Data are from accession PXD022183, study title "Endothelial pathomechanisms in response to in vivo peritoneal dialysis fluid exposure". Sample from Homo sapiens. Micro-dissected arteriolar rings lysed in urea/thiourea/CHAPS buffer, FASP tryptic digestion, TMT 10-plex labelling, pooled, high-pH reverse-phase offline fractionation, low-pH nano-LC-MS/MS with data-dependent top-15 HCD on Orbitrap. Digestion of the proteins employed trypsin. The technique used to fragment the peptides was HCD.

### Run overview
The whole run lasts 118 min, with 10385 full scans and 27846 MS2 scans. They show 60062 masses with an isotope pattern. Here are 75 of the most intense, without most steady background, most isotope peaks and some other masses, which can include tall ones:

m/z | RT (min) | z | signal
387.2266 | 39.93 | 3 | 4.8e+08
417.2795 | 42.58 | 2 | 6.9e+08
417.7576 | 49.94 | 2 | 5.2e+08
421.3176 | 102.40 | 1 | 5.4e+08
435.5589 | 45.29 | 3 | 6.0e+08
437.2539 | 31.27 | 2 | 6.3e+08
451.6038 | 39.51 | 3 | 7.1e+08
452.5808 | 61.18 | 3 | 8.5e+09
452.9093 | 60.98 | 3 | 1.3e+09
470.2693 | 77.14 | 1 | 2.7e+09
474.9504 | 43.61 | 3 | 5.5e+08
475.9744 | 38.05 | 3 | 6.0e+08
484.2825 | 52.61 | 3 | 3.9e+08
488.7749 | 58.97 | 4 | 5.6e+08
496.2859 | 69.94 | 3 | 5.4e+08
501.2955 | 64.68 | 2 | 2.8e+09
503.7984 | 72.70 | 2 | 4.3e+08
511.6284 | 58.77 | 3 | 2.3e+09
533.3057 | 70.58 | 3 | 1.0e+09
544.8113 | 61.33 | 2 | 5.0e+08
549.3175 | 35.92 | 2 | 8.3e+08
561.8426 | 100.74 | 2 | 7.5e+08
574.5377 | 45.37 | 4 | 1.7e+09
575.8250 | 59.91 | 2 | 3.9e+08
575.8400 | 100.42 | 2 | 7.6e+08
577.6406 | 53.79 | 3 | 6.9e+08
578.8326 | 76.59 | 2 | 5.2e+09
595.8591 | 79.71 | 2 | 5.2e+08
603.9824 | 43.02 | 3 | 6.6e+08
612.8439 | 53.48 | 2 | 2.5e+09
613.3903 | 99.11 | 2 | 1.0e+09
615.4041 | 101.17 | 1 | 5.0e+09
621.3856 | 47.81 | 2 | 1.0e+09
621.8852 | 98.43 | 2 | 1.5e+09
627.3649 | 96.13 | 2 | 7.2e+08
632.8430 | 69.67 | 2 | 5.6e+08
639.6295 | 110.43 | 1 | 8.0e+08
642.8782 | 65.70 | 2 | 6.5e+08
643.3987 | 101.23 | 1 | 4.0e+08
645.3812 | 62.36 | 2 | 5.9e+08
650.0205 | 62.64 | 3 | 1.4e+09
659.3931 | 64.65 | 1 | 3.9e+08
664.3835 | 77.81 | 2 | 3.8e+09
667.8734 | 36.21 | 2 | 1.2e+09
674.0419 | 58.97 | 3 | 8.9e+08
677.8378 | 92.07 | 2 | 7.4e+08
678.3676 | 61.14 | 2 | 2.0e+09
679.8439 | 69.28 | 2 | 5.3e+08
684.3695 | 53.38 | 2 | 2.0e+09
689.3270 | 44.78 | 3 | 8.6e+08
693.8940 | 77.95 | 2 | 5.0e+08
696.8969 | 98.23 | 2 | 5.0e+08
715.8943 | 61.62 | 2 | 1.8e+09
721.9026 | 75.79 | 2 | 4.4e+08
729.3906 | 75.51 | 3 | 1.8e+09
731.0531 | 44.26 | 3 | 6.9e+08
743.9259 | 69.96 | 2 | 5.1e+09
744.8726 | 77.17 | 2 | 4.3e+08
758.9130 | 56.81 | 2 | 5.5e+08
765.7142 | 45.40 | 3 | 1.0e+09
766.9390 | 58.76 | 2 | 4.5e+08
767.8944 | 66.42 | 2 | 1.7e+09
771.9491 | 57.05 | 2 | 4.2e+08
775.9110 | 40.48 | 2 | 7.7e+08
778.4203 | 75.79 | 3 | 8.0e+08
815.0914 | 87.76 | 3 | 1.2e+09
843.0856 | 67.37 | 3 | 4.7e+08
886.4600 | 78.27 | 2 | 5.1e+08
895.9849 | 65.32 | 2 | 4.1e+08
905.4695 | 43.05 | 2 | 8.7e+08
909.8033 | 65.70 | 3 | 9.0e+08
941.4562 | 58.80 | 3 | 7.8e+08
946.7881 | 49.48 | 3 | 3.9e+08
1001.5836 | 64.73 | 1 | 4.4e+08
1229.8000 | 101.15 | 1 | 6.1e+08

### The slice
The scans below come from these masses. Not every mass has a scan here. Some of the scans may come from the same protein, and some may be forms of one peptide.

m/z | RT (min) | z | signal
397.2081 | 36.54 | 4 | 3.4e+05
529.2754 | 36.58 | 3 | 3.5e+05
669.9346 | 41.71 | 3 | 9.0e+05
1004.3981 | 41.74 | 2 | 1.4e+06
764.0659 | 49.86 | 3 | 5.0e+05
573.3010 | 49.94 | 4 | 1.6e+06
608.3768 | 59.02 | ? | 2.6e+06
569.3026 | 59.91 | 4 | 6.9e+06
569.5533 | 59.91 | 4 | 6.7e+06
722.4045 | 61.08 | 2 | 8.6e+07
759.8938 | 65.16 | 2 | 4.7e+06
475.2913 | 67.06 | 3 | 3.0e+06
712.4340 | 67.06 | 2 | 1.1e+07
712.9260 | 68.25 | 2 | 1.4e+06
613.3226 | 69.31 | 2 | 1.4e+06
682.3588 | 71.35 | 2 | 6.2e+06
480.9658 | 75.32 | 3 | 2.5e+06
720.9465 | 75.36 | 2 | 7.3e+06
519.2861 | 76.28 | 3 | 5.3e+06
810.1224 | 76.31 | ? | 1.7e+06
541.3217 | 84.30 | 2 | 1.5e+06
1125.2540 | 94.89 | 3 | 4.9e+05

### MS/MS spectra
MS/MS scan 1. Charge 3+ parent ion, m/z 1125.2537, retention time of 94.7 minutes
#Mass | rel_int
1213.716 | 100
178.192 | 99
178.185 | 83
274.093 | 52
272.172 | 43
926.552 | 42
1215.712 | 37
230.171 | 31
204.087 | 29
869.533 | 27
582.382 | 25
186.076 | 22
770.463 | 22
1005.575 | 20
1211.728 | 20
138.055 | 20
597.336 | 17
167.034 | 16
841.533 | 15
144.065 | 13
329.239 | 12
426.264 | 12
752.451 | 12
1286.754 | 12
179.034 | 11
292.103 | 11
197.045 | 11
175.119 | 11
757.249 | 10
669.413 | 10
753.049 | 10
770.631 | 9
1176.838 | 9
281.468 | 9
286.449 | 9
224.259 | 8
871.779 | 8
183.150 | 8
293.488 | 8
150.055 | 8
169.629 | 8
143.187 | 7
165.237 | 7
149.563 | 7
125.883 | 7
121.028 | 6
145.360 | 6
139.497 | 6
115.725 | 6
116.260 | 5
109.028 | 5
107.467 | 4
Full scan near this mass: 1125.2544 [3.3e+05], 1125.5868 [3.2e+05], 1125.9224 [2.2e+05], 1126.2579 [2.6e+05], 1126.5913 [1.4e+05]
Identified fragments:
mz,ion
175.12,y1
272.17,y2
597.34,y5
1005.58,y9
1215.71,y11
1286.75,y12
329.24,b1
582.38,b4
669.41,b5
770.46,b6
869.53,b7
926.55,b8
1211.73,b11
752.45,b6-18
841.53,a7
138.06,HexNAc fragment oxonium
144.07,HexNAc fragment oxonium
186.08,HexNAc-H2O oxonium
204.09,HexNAc oxonium
274.09,NeuAc-H2O oxonium
292.10,NeuAc oxonium
1213.72,Y0^2+
230.17,tag ion
Possible identities:
1. (tmt)-VGPVSTVGITAPLPTPLPVEPR, carrying O-linked sugar of composition HexNAc1Hex1NeuAc2 (+947.323 Da) at an undetermined site - probable, 90%

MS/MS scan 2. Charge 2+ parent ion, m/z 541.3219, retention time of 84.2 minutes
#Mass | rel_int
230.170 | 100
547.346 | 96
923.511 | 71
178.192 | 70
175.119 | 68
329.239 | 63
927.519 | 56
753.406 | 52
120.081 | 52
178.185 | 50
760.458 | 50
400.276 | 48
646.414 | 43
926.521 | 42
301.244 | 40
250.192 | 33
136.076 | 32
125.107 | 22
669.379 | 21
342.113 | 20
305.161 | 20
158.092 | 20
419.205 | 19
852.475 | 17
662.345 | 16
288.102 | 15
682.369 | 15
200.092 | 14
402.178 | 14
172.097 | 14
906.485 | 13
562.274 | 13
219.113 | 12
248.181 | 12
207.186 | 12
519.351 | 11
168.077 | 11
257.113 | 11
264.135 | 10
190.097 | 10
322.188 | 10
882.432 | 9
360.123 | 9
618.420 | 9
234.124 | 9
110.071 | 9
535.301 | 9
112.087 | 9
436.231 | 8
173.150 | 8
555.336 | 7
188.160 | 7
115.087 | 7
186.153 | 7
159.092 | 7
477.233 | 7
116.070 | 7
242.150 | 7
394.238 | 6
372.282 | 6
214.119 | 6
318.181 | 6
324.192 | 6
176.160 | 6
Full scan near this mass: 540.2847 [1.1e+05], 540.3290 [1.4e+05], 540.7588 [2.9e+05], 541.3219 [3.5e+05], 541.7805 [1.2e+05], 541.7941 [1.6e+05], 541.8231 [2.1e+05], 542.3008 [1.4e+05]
Identified fragments:
mz,ion
175.12,y1
322.19,y2
436.23,y3
535.30,y4
682.37,y5
753.41,y6
329.24,b1
400.28,b2
547.35,b3
646.41,b4
760.46,b5
158.09,y1-17
305.16,y2-17
419.21,y3-17
301.24,a1
372.28,a2
519.35,a3
618.42,a4
214.12,internal VN
219.11,internal AF
318.18,internal AFV
112.09,imm(R-17)
120.08,imm(F)
230.17,tag ion
Possible identities:
1. (tmt)-VAFVNFR - confident, 99%

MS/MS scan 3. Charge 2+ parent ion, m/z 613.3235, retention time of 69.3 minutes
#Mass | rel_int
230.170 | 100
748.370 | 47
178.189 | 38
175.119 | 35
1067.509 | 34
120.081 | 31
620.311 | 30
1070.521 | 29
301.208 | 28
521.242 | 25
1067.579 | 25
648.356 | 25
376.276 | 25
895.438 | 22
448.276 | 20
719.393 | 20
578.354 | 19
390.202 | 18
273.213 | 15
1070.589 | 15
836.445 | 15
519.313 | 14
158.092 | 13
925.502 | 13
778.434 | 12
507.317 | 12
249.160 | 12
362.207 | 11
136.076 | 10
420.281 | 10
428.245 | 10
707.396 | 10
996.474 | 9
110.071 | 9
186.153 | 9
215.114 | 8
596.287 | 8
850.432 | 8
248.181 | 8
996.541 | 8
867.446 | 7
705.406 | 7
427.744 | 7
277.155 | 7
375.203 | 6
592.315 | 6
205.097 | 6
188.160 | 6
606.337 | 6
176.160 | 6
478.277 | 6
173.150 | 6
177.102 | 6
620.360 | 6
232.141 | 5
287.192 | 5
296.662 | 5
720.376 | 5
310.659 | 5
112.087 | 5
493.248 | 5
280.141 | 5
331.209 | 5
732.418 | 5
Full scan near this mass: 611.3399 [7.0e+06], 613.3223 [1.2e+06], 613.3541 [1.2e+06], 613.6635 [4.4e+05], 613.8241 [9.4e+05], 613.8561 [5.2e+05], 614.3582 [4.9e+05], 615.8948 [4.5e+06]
Identified fragments:
mz,ion
175.12,y1
232.14,y2
331.21,y3
478.28,y4
606.34,y5
705.41,y6
836.45,y7
390.20,b1
521.24,b2
620.31,b3
748.37,b4
895.44,b5
158.09,y1-17
215.11,y2-17
362.21,a1
493.25,a2
592.32,a3
720.38,a4
867.45,a5
375.20,internal VQF
112.09,imm(R-17)
120.08,imm(F)
230.17,tag ion
Possible identities:
1. (tmt)-C(cam)MVQFVGR - confident, 99%
Probably mixed in: (tmt)-AFAEAMK(tmt) (2+, m/z 613.35): y1 376.28, b2 448.28, y2 507.32, b3 519.31, y3 578.35, b4 648.36, y4 707.40, b5 719.39, y5 778.43, b6 850.43, y6 925.50

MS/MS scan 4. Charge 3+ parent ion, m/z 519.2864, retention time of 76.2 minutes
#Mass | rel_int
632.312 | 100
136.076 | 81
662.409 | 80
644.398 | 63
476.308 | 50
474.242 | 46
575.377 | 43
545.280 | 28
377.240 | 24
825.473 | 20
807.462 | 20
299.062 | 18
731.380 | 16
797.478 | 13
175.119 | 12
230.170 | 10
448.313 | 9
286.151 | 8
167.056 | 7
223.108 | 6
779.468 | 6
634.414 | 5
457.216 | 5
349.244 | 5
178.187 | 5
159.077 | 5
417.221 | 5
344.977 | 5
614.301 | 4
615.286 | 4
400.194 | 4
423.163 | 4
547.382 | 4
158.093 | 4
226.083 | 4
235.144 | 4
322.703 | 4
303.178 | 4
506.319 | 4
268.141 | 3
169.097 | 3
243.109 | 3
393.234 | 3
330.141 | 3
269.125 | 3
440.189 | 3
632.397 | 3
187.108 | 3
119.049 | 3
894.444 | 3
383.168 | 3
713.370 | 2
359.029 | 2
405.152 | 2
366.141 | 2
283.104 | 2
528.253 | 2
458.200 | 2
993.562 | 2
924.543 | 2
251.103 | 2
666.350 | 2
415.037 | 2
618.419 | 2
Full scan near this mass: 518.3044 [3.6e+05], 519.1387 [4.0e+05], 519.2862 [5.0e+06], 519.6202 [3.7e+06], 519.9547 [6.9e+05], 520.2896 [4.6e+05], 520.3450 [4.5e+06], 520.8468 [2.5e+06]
Identified fragments:
mz,ion
175.12,y1
303.18,y2
417.22,y3
474.24,y4
545.28,y5
632.31,y6
731.38,y7
894.44,y8
377.24,b1
476.31,b2
575.38,b3
662.41,b4
825.47,b5
924.54,b6
158.09,y1-17
286.15,y2-17
400.19,y3-17
457.22,y4-17
528.25,y5-17
614.30,y6-18
615.29,y6-17
713.37,y7-18
644.40,b4-18
807.46,b5-18
993.56,b7-18
349.24,a1
448.31,a2
547.38,a3
634.41,a4
797.48,a5
159.08,internal SA
169.10,internal VS-18
187.11,internal VS
223.11,internal SY-28
243.11,internal NQ
251.10,internal SY
330.14,internal SAGN
136.08,imm(Y)
230.17,tag ion
Possible identities:
1. (tmt)-FVVSYVSAGNQR - confident, 99%

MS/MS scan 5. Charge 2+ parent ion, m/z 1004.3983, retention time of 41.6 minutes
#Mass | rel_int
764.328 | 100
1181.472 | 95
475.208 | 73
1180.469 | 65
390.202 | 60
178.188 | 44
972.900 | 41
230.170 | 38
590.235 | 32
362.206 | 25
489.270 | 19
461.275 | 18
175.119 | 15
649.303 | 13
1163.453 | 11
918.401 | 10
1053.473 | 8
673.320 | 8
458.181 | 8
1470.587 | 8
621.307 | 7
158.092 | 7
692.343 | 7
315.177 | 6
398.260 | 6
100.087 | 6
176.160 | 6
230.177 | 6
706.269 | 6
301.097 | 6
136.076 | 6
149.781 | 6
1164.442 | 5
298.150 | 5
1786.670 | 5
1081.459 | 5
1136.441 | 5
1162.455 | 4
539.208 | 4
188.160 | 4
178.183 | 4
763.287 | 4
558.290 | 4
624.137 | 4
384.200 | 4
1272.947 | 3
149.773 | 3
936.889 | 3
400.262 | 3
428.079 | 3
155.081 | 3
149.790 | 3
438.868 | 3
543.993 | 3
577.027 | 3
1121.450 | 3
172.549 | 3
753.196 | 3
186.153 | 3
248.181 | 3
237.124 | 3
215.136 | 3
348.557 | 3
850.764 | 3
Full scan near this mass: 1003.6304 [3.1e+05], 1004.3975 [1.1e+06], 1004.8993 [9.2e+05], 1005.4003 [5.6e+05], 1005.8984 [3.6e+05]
Identified fragments:
mz,ion
175.12,y1
539.21,y4
390.20,b1
489.27,b2
649.30,b3
764.33,b4
918.40,b6
1081.46,b7
158.09,y1-17
315.18,y3-64
475.21,y4-64
590.24,y5-64
1180.47,y11-64
362.21,a1
461.28,a2
621.31,a3
1053.47,a7
136.08,imm(Y)
230.17,tag ion
1181.47,y11-64 iso1
Possible identities:
1. (tmt)-C(cam)VC(cam)DPGYTGDDC(cam)GM(ox)R - confident, 99%

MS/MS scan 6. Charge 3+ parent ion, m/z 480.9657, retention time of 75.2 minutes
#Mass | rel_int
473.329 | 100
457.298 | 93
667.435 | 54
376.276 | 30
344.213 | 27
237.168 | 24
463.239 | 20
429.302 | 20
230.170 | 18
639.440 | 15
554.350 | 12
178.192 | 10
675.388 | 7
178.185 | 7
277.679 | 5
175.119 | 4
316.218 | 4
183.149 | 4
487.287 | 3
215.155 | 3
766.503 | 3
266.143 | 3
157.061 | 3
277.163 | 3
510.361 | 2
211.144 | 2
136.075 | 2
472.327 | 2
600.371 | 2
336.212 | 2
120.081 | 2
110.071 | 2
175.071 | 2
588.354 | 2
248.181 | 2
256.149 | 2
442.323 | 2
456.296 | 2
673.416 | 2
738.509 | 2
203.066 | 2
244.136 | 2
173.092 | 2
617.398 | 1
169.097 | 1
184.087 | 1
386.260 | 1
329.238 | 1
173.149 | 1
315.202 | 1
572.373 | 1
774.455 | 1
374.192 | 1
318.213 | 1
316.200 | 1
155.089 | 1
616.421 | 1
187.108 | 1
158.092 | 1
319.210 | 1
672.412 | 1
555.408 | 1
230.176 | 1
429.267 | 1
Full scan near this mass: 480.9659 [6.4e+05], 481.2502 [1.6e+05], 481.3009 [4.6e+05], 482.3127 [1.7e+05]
Identified fragments:
mz,ion
376.28,y1
473.33,y2
237.17,y2^2+
588.35,y3
675.39,y4
774.46,y5
344.21,b1
457.30,b2
554.35,b3
667.44,b4
766.50,b5
316.22,a1
429.30,a2
639.44,a4
738.51,a5
169.10,internal VS-18
175.07,internal SD-28
183.15,internal IP-28
187.11,internal VS
203.07,internal SD
211.14,internal IP
230.17,tag ion
Possible identities:
1. (tmt)-NIPLVSDPK(tmt) - confident, 99%

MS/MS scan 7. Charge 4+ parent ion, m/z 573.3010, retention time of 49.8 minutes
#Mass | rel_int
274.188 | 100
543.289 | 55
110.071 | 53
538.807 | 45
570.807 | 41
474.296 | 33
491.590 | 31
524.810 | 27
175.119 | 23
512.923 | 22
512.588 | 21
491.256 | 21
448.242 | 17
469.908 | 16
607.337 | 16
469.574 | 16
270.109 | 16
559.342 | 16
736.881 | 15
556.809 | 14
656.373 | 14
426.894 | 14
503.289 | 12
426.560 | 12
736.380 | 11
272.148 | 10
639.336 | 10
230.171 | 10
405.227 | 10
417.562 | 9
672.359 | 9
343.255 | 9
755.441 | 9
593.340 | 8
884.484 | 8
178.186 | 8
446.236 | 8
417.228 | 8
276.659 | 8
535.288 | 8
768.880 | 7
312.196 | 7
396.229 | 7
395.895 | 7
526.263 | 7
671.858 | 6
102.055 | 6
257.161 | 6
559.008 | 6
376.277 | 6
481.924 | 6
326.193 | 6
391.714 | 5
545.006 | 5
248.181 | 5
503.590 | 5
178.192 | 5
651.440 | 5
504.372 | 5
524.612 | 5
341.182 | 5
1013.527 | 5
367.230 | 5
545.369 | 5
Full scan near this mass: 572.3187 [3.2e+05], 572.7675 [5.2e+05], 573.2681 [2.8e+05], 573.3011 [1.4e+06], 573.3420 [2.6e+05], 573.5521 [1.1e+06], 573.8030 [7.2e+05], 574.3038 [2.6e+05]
Identified fragments:
mz,ion
175.12,y1
274.19,y2
446.24,y4
543.29,y5
272.15,y5^2+
656.37,y6
755.44,y7
884.48,y8
1013.53,y9
535.29,b8^2+
570.81,b9^2+
639.34,b10^2+
426.56,b10^3+
469.57,b11^3+
512.59,b12^3+
257.16,y2-17
526.26,y5-17
270.11,internal PGD
102.06,imm(E)
110.07,imm(H)
230.17,tag ion
426.89,b10^3+ iso1
469.91,b11^3+ iso1
512.92,b12^3+ iso1
Possible identities:
1. (tmt)-M(ox)RVPEGPGAHEEVLPGDVR - confident, 99%

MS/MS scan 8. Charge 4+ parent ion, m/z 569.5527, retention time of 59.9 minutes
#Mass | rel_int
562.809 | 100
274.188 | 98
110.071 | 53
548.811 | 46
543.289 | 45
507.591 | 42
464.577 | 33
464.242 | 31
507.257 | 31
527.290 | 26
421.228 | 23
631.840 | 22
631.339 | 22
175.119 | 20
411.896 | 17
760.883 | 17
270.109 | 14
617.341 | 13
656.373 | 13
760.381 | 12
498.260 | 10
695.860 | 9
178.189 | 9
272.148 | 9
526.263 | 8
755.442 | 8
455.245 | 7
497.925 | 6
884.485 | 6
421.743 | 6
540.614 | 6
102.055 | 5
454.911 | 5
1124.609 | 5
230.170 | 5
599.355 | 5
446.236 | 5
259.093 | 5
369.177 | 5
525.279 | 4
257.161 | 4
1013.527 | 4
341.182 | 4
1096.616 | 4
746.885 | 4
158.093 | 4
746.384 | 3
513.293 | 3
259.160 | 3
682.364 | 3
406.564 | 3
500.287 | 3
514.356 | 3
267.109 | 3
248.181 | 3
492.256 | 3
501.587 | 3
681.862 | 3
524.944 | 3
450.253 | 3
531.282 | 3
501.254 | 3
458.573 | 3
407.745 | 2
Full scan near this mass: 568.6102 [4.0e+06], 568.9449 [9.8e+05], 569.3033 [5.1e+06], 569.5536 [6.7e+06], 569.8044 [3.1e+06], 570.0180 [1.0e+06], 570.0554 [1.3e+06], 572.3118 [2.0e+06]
Identified fragments:
mz,ion
175.12,y1
274.19,y2
446.24,y4
543.29,y5
272.15,y5^2+
656.37,y6
755.44,y7
884.49,y8
1013.53,y9
259.16,b2^2+
421.74,b5^2+
450.25,b6^2+
527.29,b8^2+
1124.61,b9
562.81,b9^2+
631.34,b10^2+
421.23,b10^3+
695.86,b11^2+
464.24,b11^3+
760.38,b12^2+
507.26,b12^3+
158.09,y1-17
257.16,y2-17
525.28,y5-18
526.26,y5-17
498.26,y9-18^2+
500.29,b2-17
599.36,b3-17
1096.62,a9
259.09,internal EE
267.11,internal HE
270.11,internal PGD
369.18,internal PGDV
102.06,imm(E)
110.07,imm(H)
230.17,tag ion
464.58,b11^3+ iso1
507.59,b12^3+ iso1
631.84,b10^2+ iso1
760.88,b12^2+ iso1
Possible identities:
1. (tmt)-MRVPEGPGAHEEVLPGDVR with an M+1 precursor - confident, 99%

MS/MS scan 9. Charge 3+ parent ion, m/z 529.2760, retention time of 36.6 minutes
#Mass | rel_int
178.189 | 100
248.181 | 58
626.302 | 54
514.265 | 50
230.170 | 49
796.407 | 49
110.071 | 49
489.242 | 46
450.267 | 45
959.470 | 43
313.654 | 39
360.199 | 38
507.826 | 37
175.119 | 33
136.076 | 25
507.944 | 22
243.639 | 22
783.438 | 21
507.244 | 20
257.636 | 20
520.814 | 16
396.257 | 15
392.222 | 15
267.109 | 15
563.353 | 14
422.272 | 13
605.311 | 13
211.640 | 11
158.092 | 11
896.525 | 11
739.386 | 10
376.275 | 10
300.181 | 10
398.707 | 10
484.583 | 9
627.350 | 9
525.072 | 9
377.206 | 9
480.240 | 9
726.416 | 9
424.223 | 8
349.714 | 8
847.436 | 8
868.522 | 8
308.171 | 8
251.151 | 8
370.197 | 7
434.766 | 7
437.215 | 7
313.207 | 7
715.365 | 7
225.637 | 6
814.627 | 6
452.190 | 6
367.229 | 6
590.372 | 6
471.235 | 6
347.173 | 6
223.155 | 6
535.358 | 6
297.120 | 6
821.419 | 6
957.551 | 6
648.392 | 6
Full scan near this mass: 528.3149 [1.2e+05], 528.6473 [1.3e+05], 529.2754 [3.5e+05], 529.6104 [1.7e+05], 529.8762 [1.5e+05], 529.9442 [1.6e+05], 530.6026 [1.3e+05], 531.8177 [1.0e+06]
Identified fragments:
mz,ion
175.12,y1
360.20,y3
489.24,y4
626.30,y5
313.65,y5^2+
739.39,y6
370.20,y6^2+
796.41,y7
398.71,y7^2+
959.47,y8
480.24,y8^2+
605.31,y10^2+
377.21,b1
514.27,b2
257.64,b2^2+
627.35,b3
847.44,b5
424.22,b5^2+
158.09,y1-17
471.24,y4-18
450.27,b2-64
563.35,b3-64
726.42,b4-64
783.44,b5-64
896.53,b6-64
507.94,p-64^3+
223.16,internal HL-28
251.15,internal HL
267.11,internal HE
308.17,internal GLH
437.22,internal GLHE
452.19,internal HEGQ
110.07,imm(H)
136.08,imm(Y)
230.17,tag ion
Possible identities:
1. (tmt)-M(ox)HLYGLHEGQR - confident, 99%

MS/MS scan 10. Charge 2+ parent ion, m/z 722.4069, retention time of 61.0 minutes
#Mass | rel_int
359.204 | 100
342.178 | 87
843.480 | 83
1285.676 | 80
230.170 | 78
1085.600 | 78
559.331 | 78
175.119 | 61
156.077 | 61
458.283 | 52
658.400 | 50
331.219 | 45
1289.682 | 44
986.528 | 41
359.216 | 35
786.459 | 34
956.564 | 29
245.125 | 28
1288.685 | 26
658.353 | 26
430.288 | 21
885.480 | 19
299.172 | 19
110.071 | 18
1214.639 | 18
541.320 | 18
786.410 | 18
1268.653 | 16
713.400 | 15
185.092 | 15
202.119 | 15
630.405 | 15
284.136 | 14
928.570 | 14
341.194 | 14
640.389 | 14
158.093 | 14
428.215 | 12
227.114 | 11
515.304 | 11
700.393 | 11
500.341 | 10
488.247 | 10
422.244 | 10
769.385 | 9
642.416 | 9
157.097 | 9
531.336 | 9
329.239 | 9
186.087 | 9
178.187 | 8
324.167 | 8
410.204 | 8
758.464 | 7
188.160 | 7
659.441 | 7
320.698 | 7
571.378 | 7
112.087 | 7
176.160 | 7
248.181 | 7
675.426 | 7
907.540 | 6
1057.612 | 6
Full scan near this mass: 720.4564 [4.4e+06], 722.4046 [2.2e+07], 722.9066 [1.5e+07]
Identified fragments:
mz,ion
175.12,y1
359.20,y3
488.25,y4
658.35,y6
786.41,y7
885.48,y8
986.53,y9
359.22,b1
458.28,b2
559.33,b3
658.40,b4
786.46,b5
843.48,b6
956.56,b7
1085.60,b8
158.09,y1-17
245.13,y2-17
341.19,y3-18
342.18,y3-17
769.39,y7-17
541.32,b3-18
640.39,b4-18
331.22,a1
430.29,a2
531.34,a3
630.41,a4
758.46,a5
928.57,a7
1057.61,a8
713.40,p-18^2+
157.10,internal PS-28
185.09,internal PS
186.09,internal QG
299.17,internal QGL
428.22,internal QGLE
112.09,imm(R-17)
230.17,tag ion
Possible identities:
1. (tmt)-EVTVQGLEPSR - confident, 99%

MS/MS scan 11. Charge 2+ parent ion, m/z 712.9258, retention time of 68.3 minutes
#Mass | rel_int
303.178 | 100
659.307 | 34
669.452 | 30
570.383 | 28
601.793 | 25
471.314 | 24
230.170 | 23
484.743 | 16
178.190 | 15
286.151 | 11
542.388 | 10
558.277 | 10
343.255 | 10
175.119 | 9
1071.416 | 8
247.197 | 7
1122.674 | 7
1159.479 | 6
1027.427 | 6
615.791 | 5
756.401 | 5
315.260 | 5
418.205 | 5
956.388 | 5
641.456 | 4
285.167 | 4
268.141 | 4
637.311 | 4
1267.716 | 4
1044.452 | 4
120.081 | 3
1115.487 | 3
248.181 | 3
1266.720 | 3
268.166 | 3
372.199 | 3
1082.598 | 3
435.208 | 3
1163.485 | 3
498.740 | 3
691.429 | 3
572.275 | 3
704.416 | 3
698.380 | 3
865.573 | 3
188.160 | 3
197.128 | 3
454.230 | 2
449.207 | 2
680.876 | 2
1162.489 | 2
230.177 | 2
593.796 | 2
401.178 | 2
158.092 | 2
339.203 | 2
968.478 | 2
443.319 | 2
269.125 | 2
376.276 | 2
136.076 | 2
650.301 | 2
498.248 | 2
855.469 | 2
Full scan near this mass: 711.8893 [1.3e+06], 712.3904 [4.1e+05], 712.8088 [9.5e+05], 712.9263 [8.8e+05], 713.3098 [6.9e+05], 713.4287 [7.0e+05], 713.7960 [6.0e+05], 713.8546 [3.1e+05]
Identified fragments:
mz,ion
175.12,y1
303.18,y2
418.21,y3
756.40,y7
855.47,y8
1082.60,y10
343.26,b1
471.31,b2
570.38,b3
669.45,b4
865.57,b6
1122.67,b9
158.09,y1-17
285.17,y2-18
286.15,y2-17
401.18,y3-17
315.26,a1
443.32,a2
542.39,a3
641.46,a4
704.42,p-17^2+
197.13,internal VP
268.17,internal PVA
339.20,internal PVAA
454.23,internal PVAAN(deam)
230.17,tag ion
Possible identities:
1. (tmt)-LQVVPVAAN(deam)QR - confident, 99%

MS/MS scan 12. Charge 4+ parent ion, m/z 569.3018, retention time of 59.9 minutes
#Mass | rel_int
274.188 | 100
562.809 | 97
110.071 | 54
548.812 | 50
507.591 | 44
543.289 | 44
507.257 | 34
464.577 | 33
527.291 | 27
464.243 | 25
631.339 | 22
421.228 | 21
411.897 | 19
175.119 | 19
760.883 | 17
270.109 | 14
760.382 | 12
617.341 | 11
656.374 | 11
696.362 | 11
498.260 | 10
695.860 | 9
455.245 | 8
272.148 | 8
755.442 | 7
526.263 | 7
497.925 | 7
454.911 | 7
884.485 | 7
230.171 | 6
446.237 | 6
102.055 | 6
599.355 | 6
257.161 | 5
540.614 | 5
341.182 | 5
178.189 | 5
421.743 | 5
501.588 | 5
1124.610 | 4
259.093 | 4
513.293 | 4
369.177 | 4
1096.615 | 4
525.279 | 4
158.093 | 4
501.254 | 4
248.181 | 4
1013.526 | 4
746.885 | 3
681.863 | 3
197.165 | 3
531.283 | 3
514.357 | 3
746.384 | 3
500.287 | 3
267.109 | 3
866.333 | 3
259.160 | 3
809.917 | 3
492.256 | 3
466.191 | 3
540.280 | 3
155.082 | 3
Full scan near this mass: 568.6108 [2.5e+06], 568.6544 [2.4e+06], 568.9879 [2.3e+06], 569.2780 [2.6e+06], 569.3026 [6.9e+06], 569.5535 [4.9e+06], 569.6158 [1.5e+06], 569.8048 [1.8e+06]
Compared with scan 7, the neutral mass is about 16.00 Da lighter. Shared peaks include scan 7's y2, y4, y5, y5^2+, y6, y7, y8 and y9. Shifted by that mass, divided by the ion's charge: that scan's b8^2+ to 527.29, b9^2+ to 562.81, b10^2+ to 631.34, b10^3+ to 421.23, b11^3+ to 464.24.
Identified fragments:
mz,ion
175.12,y1
274.19,y2
446.24,y4
543.29,y5
272.15,y5^2+
656.37,y6
755.44,y7
884.49,y8
1013.53,y9
259.16,b2^2+
421.74,b5^2+
527.29,b8^2+
1124.61,b9
562.81,b9^2+
631.34,b10^2+
421.23,b10^3+
695.86,b11^2+
464.24,b11^3+
760.38,b12^2+
809.92,b13^2+
540.28,b13^3+
158.09,y1-17
257.16,y2-17
525.28,y5-18
526.26,y5-17
498.26,y9-18^2+
500.29,b2-17
599.36,b3-17
1096.62,a9
155.08,internal GP
259.09,internal EE
267.11,internal HE
270.11,internal PGD
369.18,internal PGDV
102.06,imm(E)
110.07,imm(H)
230.17,tag ion
464.58,b11^3+ iso1
540.61,b13^3+ iso1
696.36,b11^2+ iso1
760.88,b12^2+ iso1
Possible identities:
1. (tmt)-MRVPEGPGAHEEVLPGDVR - confident, 99%

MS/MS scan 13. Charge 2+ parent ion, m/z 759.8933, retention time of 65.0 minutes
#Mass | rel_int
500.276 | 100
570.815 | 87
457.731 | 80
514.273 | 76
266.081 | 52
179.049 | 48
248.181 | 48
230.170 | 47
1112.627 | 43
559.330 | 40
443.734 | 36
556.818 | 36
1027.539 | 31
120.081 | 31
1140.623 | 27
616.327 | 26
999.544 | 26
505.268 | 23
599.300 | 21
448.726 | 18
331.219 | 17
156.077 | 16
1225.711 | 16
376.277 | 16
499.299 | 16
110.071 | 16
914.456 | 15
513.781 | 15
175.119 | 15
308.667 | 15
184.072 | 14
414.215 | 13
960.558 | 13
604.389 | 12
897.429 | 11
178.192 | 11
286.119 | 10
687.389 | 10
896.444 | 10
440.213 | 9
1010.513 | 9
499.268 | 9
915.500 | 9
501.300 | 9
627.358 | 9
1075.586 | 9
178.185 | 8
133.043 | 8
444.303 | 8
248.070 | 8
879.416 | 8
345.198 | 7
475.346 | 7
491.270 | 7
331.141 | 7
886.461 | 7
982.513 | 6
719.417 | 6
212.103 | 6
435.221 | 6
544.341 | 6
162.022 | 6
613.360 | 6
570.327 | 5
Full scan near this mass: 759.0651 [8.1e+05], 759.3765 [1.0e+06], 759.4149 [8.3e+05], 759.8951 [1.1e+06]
Identified fragments:
mz,ion
179.05,y1
266.08,y2
345.20,b1
501.30,b2
616.33,b3
414.22,b5^2+
914.46,b6
457.73,b6^2+
1027.54,b7
514.27,b7^2+
1140.62,b8
570.82,b8^2+
627.36,b9^2+
248.07,y2-18
599.30,b3-17
896.44,b6-18
897.43,b6-17
448.73,b6-18^2+
1010.51,b7-17
505.27,b7-18^2+
886.46,a6
999.54,a7
1112.63,a8
212.10,internal PN
133.04,imm(C(cam))
230.17,tag ion
Possible identities:
1. (tmt)-DRDPNSLLISC(cam) - confident, 99%

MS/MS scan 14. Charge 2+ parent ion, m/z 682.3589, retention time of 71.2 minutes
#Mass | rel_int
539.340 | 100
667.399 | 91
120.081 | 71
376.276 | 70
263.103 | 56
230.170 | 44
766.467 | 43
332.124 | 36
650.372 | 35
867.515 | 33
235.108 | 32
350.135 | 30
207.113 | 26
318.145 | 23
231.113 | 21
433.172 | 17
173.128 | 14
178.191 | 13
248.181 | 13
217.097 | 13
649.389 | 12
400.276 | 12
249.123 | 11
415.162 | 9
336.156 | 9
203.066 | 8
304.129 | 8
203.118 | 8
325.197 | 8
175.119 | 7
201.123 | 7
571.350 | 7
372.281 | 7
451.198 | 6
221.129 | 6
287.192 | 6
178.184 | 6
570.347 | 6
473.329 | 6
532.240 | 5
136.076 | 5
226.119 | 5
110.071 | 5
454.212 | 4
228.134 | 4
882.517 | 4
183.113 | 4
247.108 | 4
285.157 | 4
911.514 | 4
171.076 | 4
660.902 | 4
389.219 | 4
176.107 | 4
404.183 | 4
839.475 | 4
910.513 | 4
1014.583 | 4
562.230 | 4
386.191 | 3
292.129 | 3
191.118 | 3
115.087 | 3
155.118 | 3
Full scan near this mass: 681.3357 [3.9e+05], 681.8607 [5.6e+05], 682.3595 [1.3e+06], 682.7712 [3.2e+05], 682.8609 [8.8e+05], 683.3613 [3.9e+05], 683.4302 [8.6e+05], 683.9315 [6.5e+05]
Identified fragments:
mz,ion
376.28,y1
539.34,y2
667.40,y3
766.47,y4
867.52,y5
1014.58,y6
263.10,b2
350.14,b3
649.39,y3-18
650.37,y3-17
332.12,b3-18
235.11,a2
173.13,internal TV-28
183.11,internal TV-18
201.12,internal TV
203.07,internal DS
221.13,internal FT-28
228.13,internal VQ
231.11,internal FT-18
249.12,internal FT
292.13,internal QY
318.15,internal SFT-18
336.16,internal SFT
120.08,imm(F)
136.08,imm(Y)
230.17,tag ion
Possible identities:
1. FDSFTVQYK(tmt) - confident, 99%

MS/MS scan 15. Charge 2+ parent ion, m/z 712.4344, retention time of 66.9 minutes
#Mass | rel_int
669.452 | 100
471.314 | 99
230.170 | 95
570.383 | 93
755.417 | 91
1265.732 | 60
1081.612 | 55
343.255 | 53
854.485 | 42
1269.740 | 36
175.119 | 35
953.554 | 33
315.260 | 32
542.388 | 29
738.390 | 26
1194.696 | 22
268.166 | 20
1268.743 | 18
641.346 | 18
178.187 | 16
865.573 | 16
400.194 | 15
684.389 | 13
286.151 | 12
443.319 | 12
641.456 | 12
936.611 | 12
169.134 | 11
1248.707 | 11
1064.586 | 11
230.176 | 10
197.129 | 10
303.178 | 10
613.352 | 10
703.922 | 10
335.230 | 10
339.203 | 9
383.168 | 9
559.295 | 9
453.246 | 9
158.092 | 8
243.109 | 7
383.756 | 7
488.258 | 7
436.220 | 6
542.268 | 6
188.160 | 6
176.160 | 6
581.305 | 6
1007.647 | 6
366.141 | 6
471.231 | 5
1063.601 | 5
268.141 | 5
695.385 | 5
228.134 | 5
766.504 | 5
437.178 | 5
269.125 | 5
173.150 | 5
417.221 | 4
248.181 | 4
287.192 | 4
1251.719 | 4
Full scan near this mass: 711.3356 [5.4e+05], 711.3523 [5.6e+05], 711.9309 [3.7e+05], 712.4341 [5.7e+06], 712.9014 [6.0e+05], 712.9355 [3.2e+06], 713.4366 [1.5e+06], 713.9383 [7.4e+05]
Relative to scan 11, this peptide measures about 0.98 Da lighter. Shared peaks include scan 11's b1, b2, b3, b4, b6, y1 and y2. Shifted by that mass: that scan's y3 to 417.22, y7 to 755.42, y8 to 854.49, y10 to 1081.61.
Identified fragments:
mz,ion
175.12,y1
303.18,y2
417.22,y3
488.26,y4
559.30,y5
755.42,y7
854.49,y8
953.55,y9
1081.61,y10
343.26,b1
471.31,b2
570.38,b3
669.45,b4
766.50,b5
865.57,b6
936.61,b7
1007.65,b8
158.09,y1-17
286.15,y2-17
400.19,y3-17
471.23,y4-17
542.27,y5-17
738.39,y7-17
1064.59,y10-17
315.26,a1
443.32,a2
542.39,a3
641.46,a4
703.92,p-17^2+
169.13,internal VP-28
197.13,internal VP
228.13,internal QV
243.11,internal NQ
268.17,internal PVA
339.20,internal PVAA
453.25,internal PVAAN
581.31,internal PVAANQ
230.17,tag ion
Possible identities:
1. (tmt)-LQVVPVAANQR - confident, 99%

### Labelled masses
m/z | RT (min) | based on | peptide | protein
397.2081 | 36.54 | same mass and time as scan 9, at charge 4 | (tmt)-M(ox)HLYGLHEGQR | TNXB
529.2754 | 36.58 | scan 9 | (tmt)-M(ox)HLYGLHEGQR | TNXB
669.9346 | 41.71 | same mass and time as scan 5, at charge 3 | (tmt)-C(cam)VC(cam)DPGYTGDDC(cam)GM(ox)R | TNXB
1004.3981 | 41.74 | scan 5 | (tmt)-C(cam)VC(cam)DPGYTGDDC(cam)GM(ox)R | TNXB
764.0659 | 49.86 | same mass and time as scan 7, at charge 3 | (tmt)-M(ox)RVPEGPGAHEEVLPGDVR | TNXB
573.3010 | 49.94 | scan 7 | (tmt)-M(ox)RVPEGPGAHEEVLPGDVR | TNXB
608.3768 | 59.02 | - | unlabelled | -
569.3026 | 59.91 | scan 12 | (tmt)-MRVPEGPGAHEEVLPGDVR | TNXB
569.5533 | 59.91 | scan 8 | (tmt)-MRVPEGPGAHEEVLPGDVR with an M+1 precursor | TNXB
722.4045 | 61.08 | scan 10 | (tmt)-EVTVQGLEPSR | TNXB
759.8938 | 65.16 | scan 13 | (tmt)-DRDPNSLLISC(cam) | TNXB
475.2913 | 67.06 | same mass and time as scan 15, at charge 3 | (tmt)-LQVVPVAANQR | TNXB
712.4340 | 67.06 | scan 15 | (tmt)-LQVVPVAANQR | TNXB
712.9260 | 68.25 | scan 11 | (tmt)-LQVVPVAAN(deam)QR | TNXB
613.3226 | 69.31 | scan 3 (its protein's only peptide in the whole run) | (tmt)-C(cam)MVQFVGR | MTCH1 (rests on one peptide)
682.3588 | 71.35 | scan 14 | FDSFTVQYK(tmt) | TNXB
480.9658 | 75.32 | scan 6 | (tmt)-NIPLVSDPK(tmt) | PRDX1
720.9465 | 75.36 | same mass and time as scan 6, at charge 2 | (tmt)-NIPLVSDPK(tmt) | PRDX1
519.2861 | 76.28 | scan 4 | (tmt)-FVVSYVSAGNQR | TNXB
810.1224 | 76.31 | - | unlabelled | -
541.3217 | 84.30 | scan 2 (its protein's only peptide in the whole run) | (tmt)-VAFVNFR | RBM15 (rests on one peptide)
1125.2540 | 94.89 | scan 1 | (tmt)-VGPVSTVGITAPLPTPLPVEPR, carrying O-linked sugar of composition HexNAc1Hex1NeuAc2 (+947.323 Da) at an undetermined site | TNXB

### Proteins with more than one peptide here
- Scans 1, 4, 5, 7, 8, 9, 10, 11, 12, 13, 14 and 15: 9 peptides of Tenascin-X (TNXB, P22105). These scans cover residues 264-278, 870-881, 995-1013, 1399-1407, 1438-1448, 3243-3264, 3396-3417 and 4172-4182 of its 4244 residues.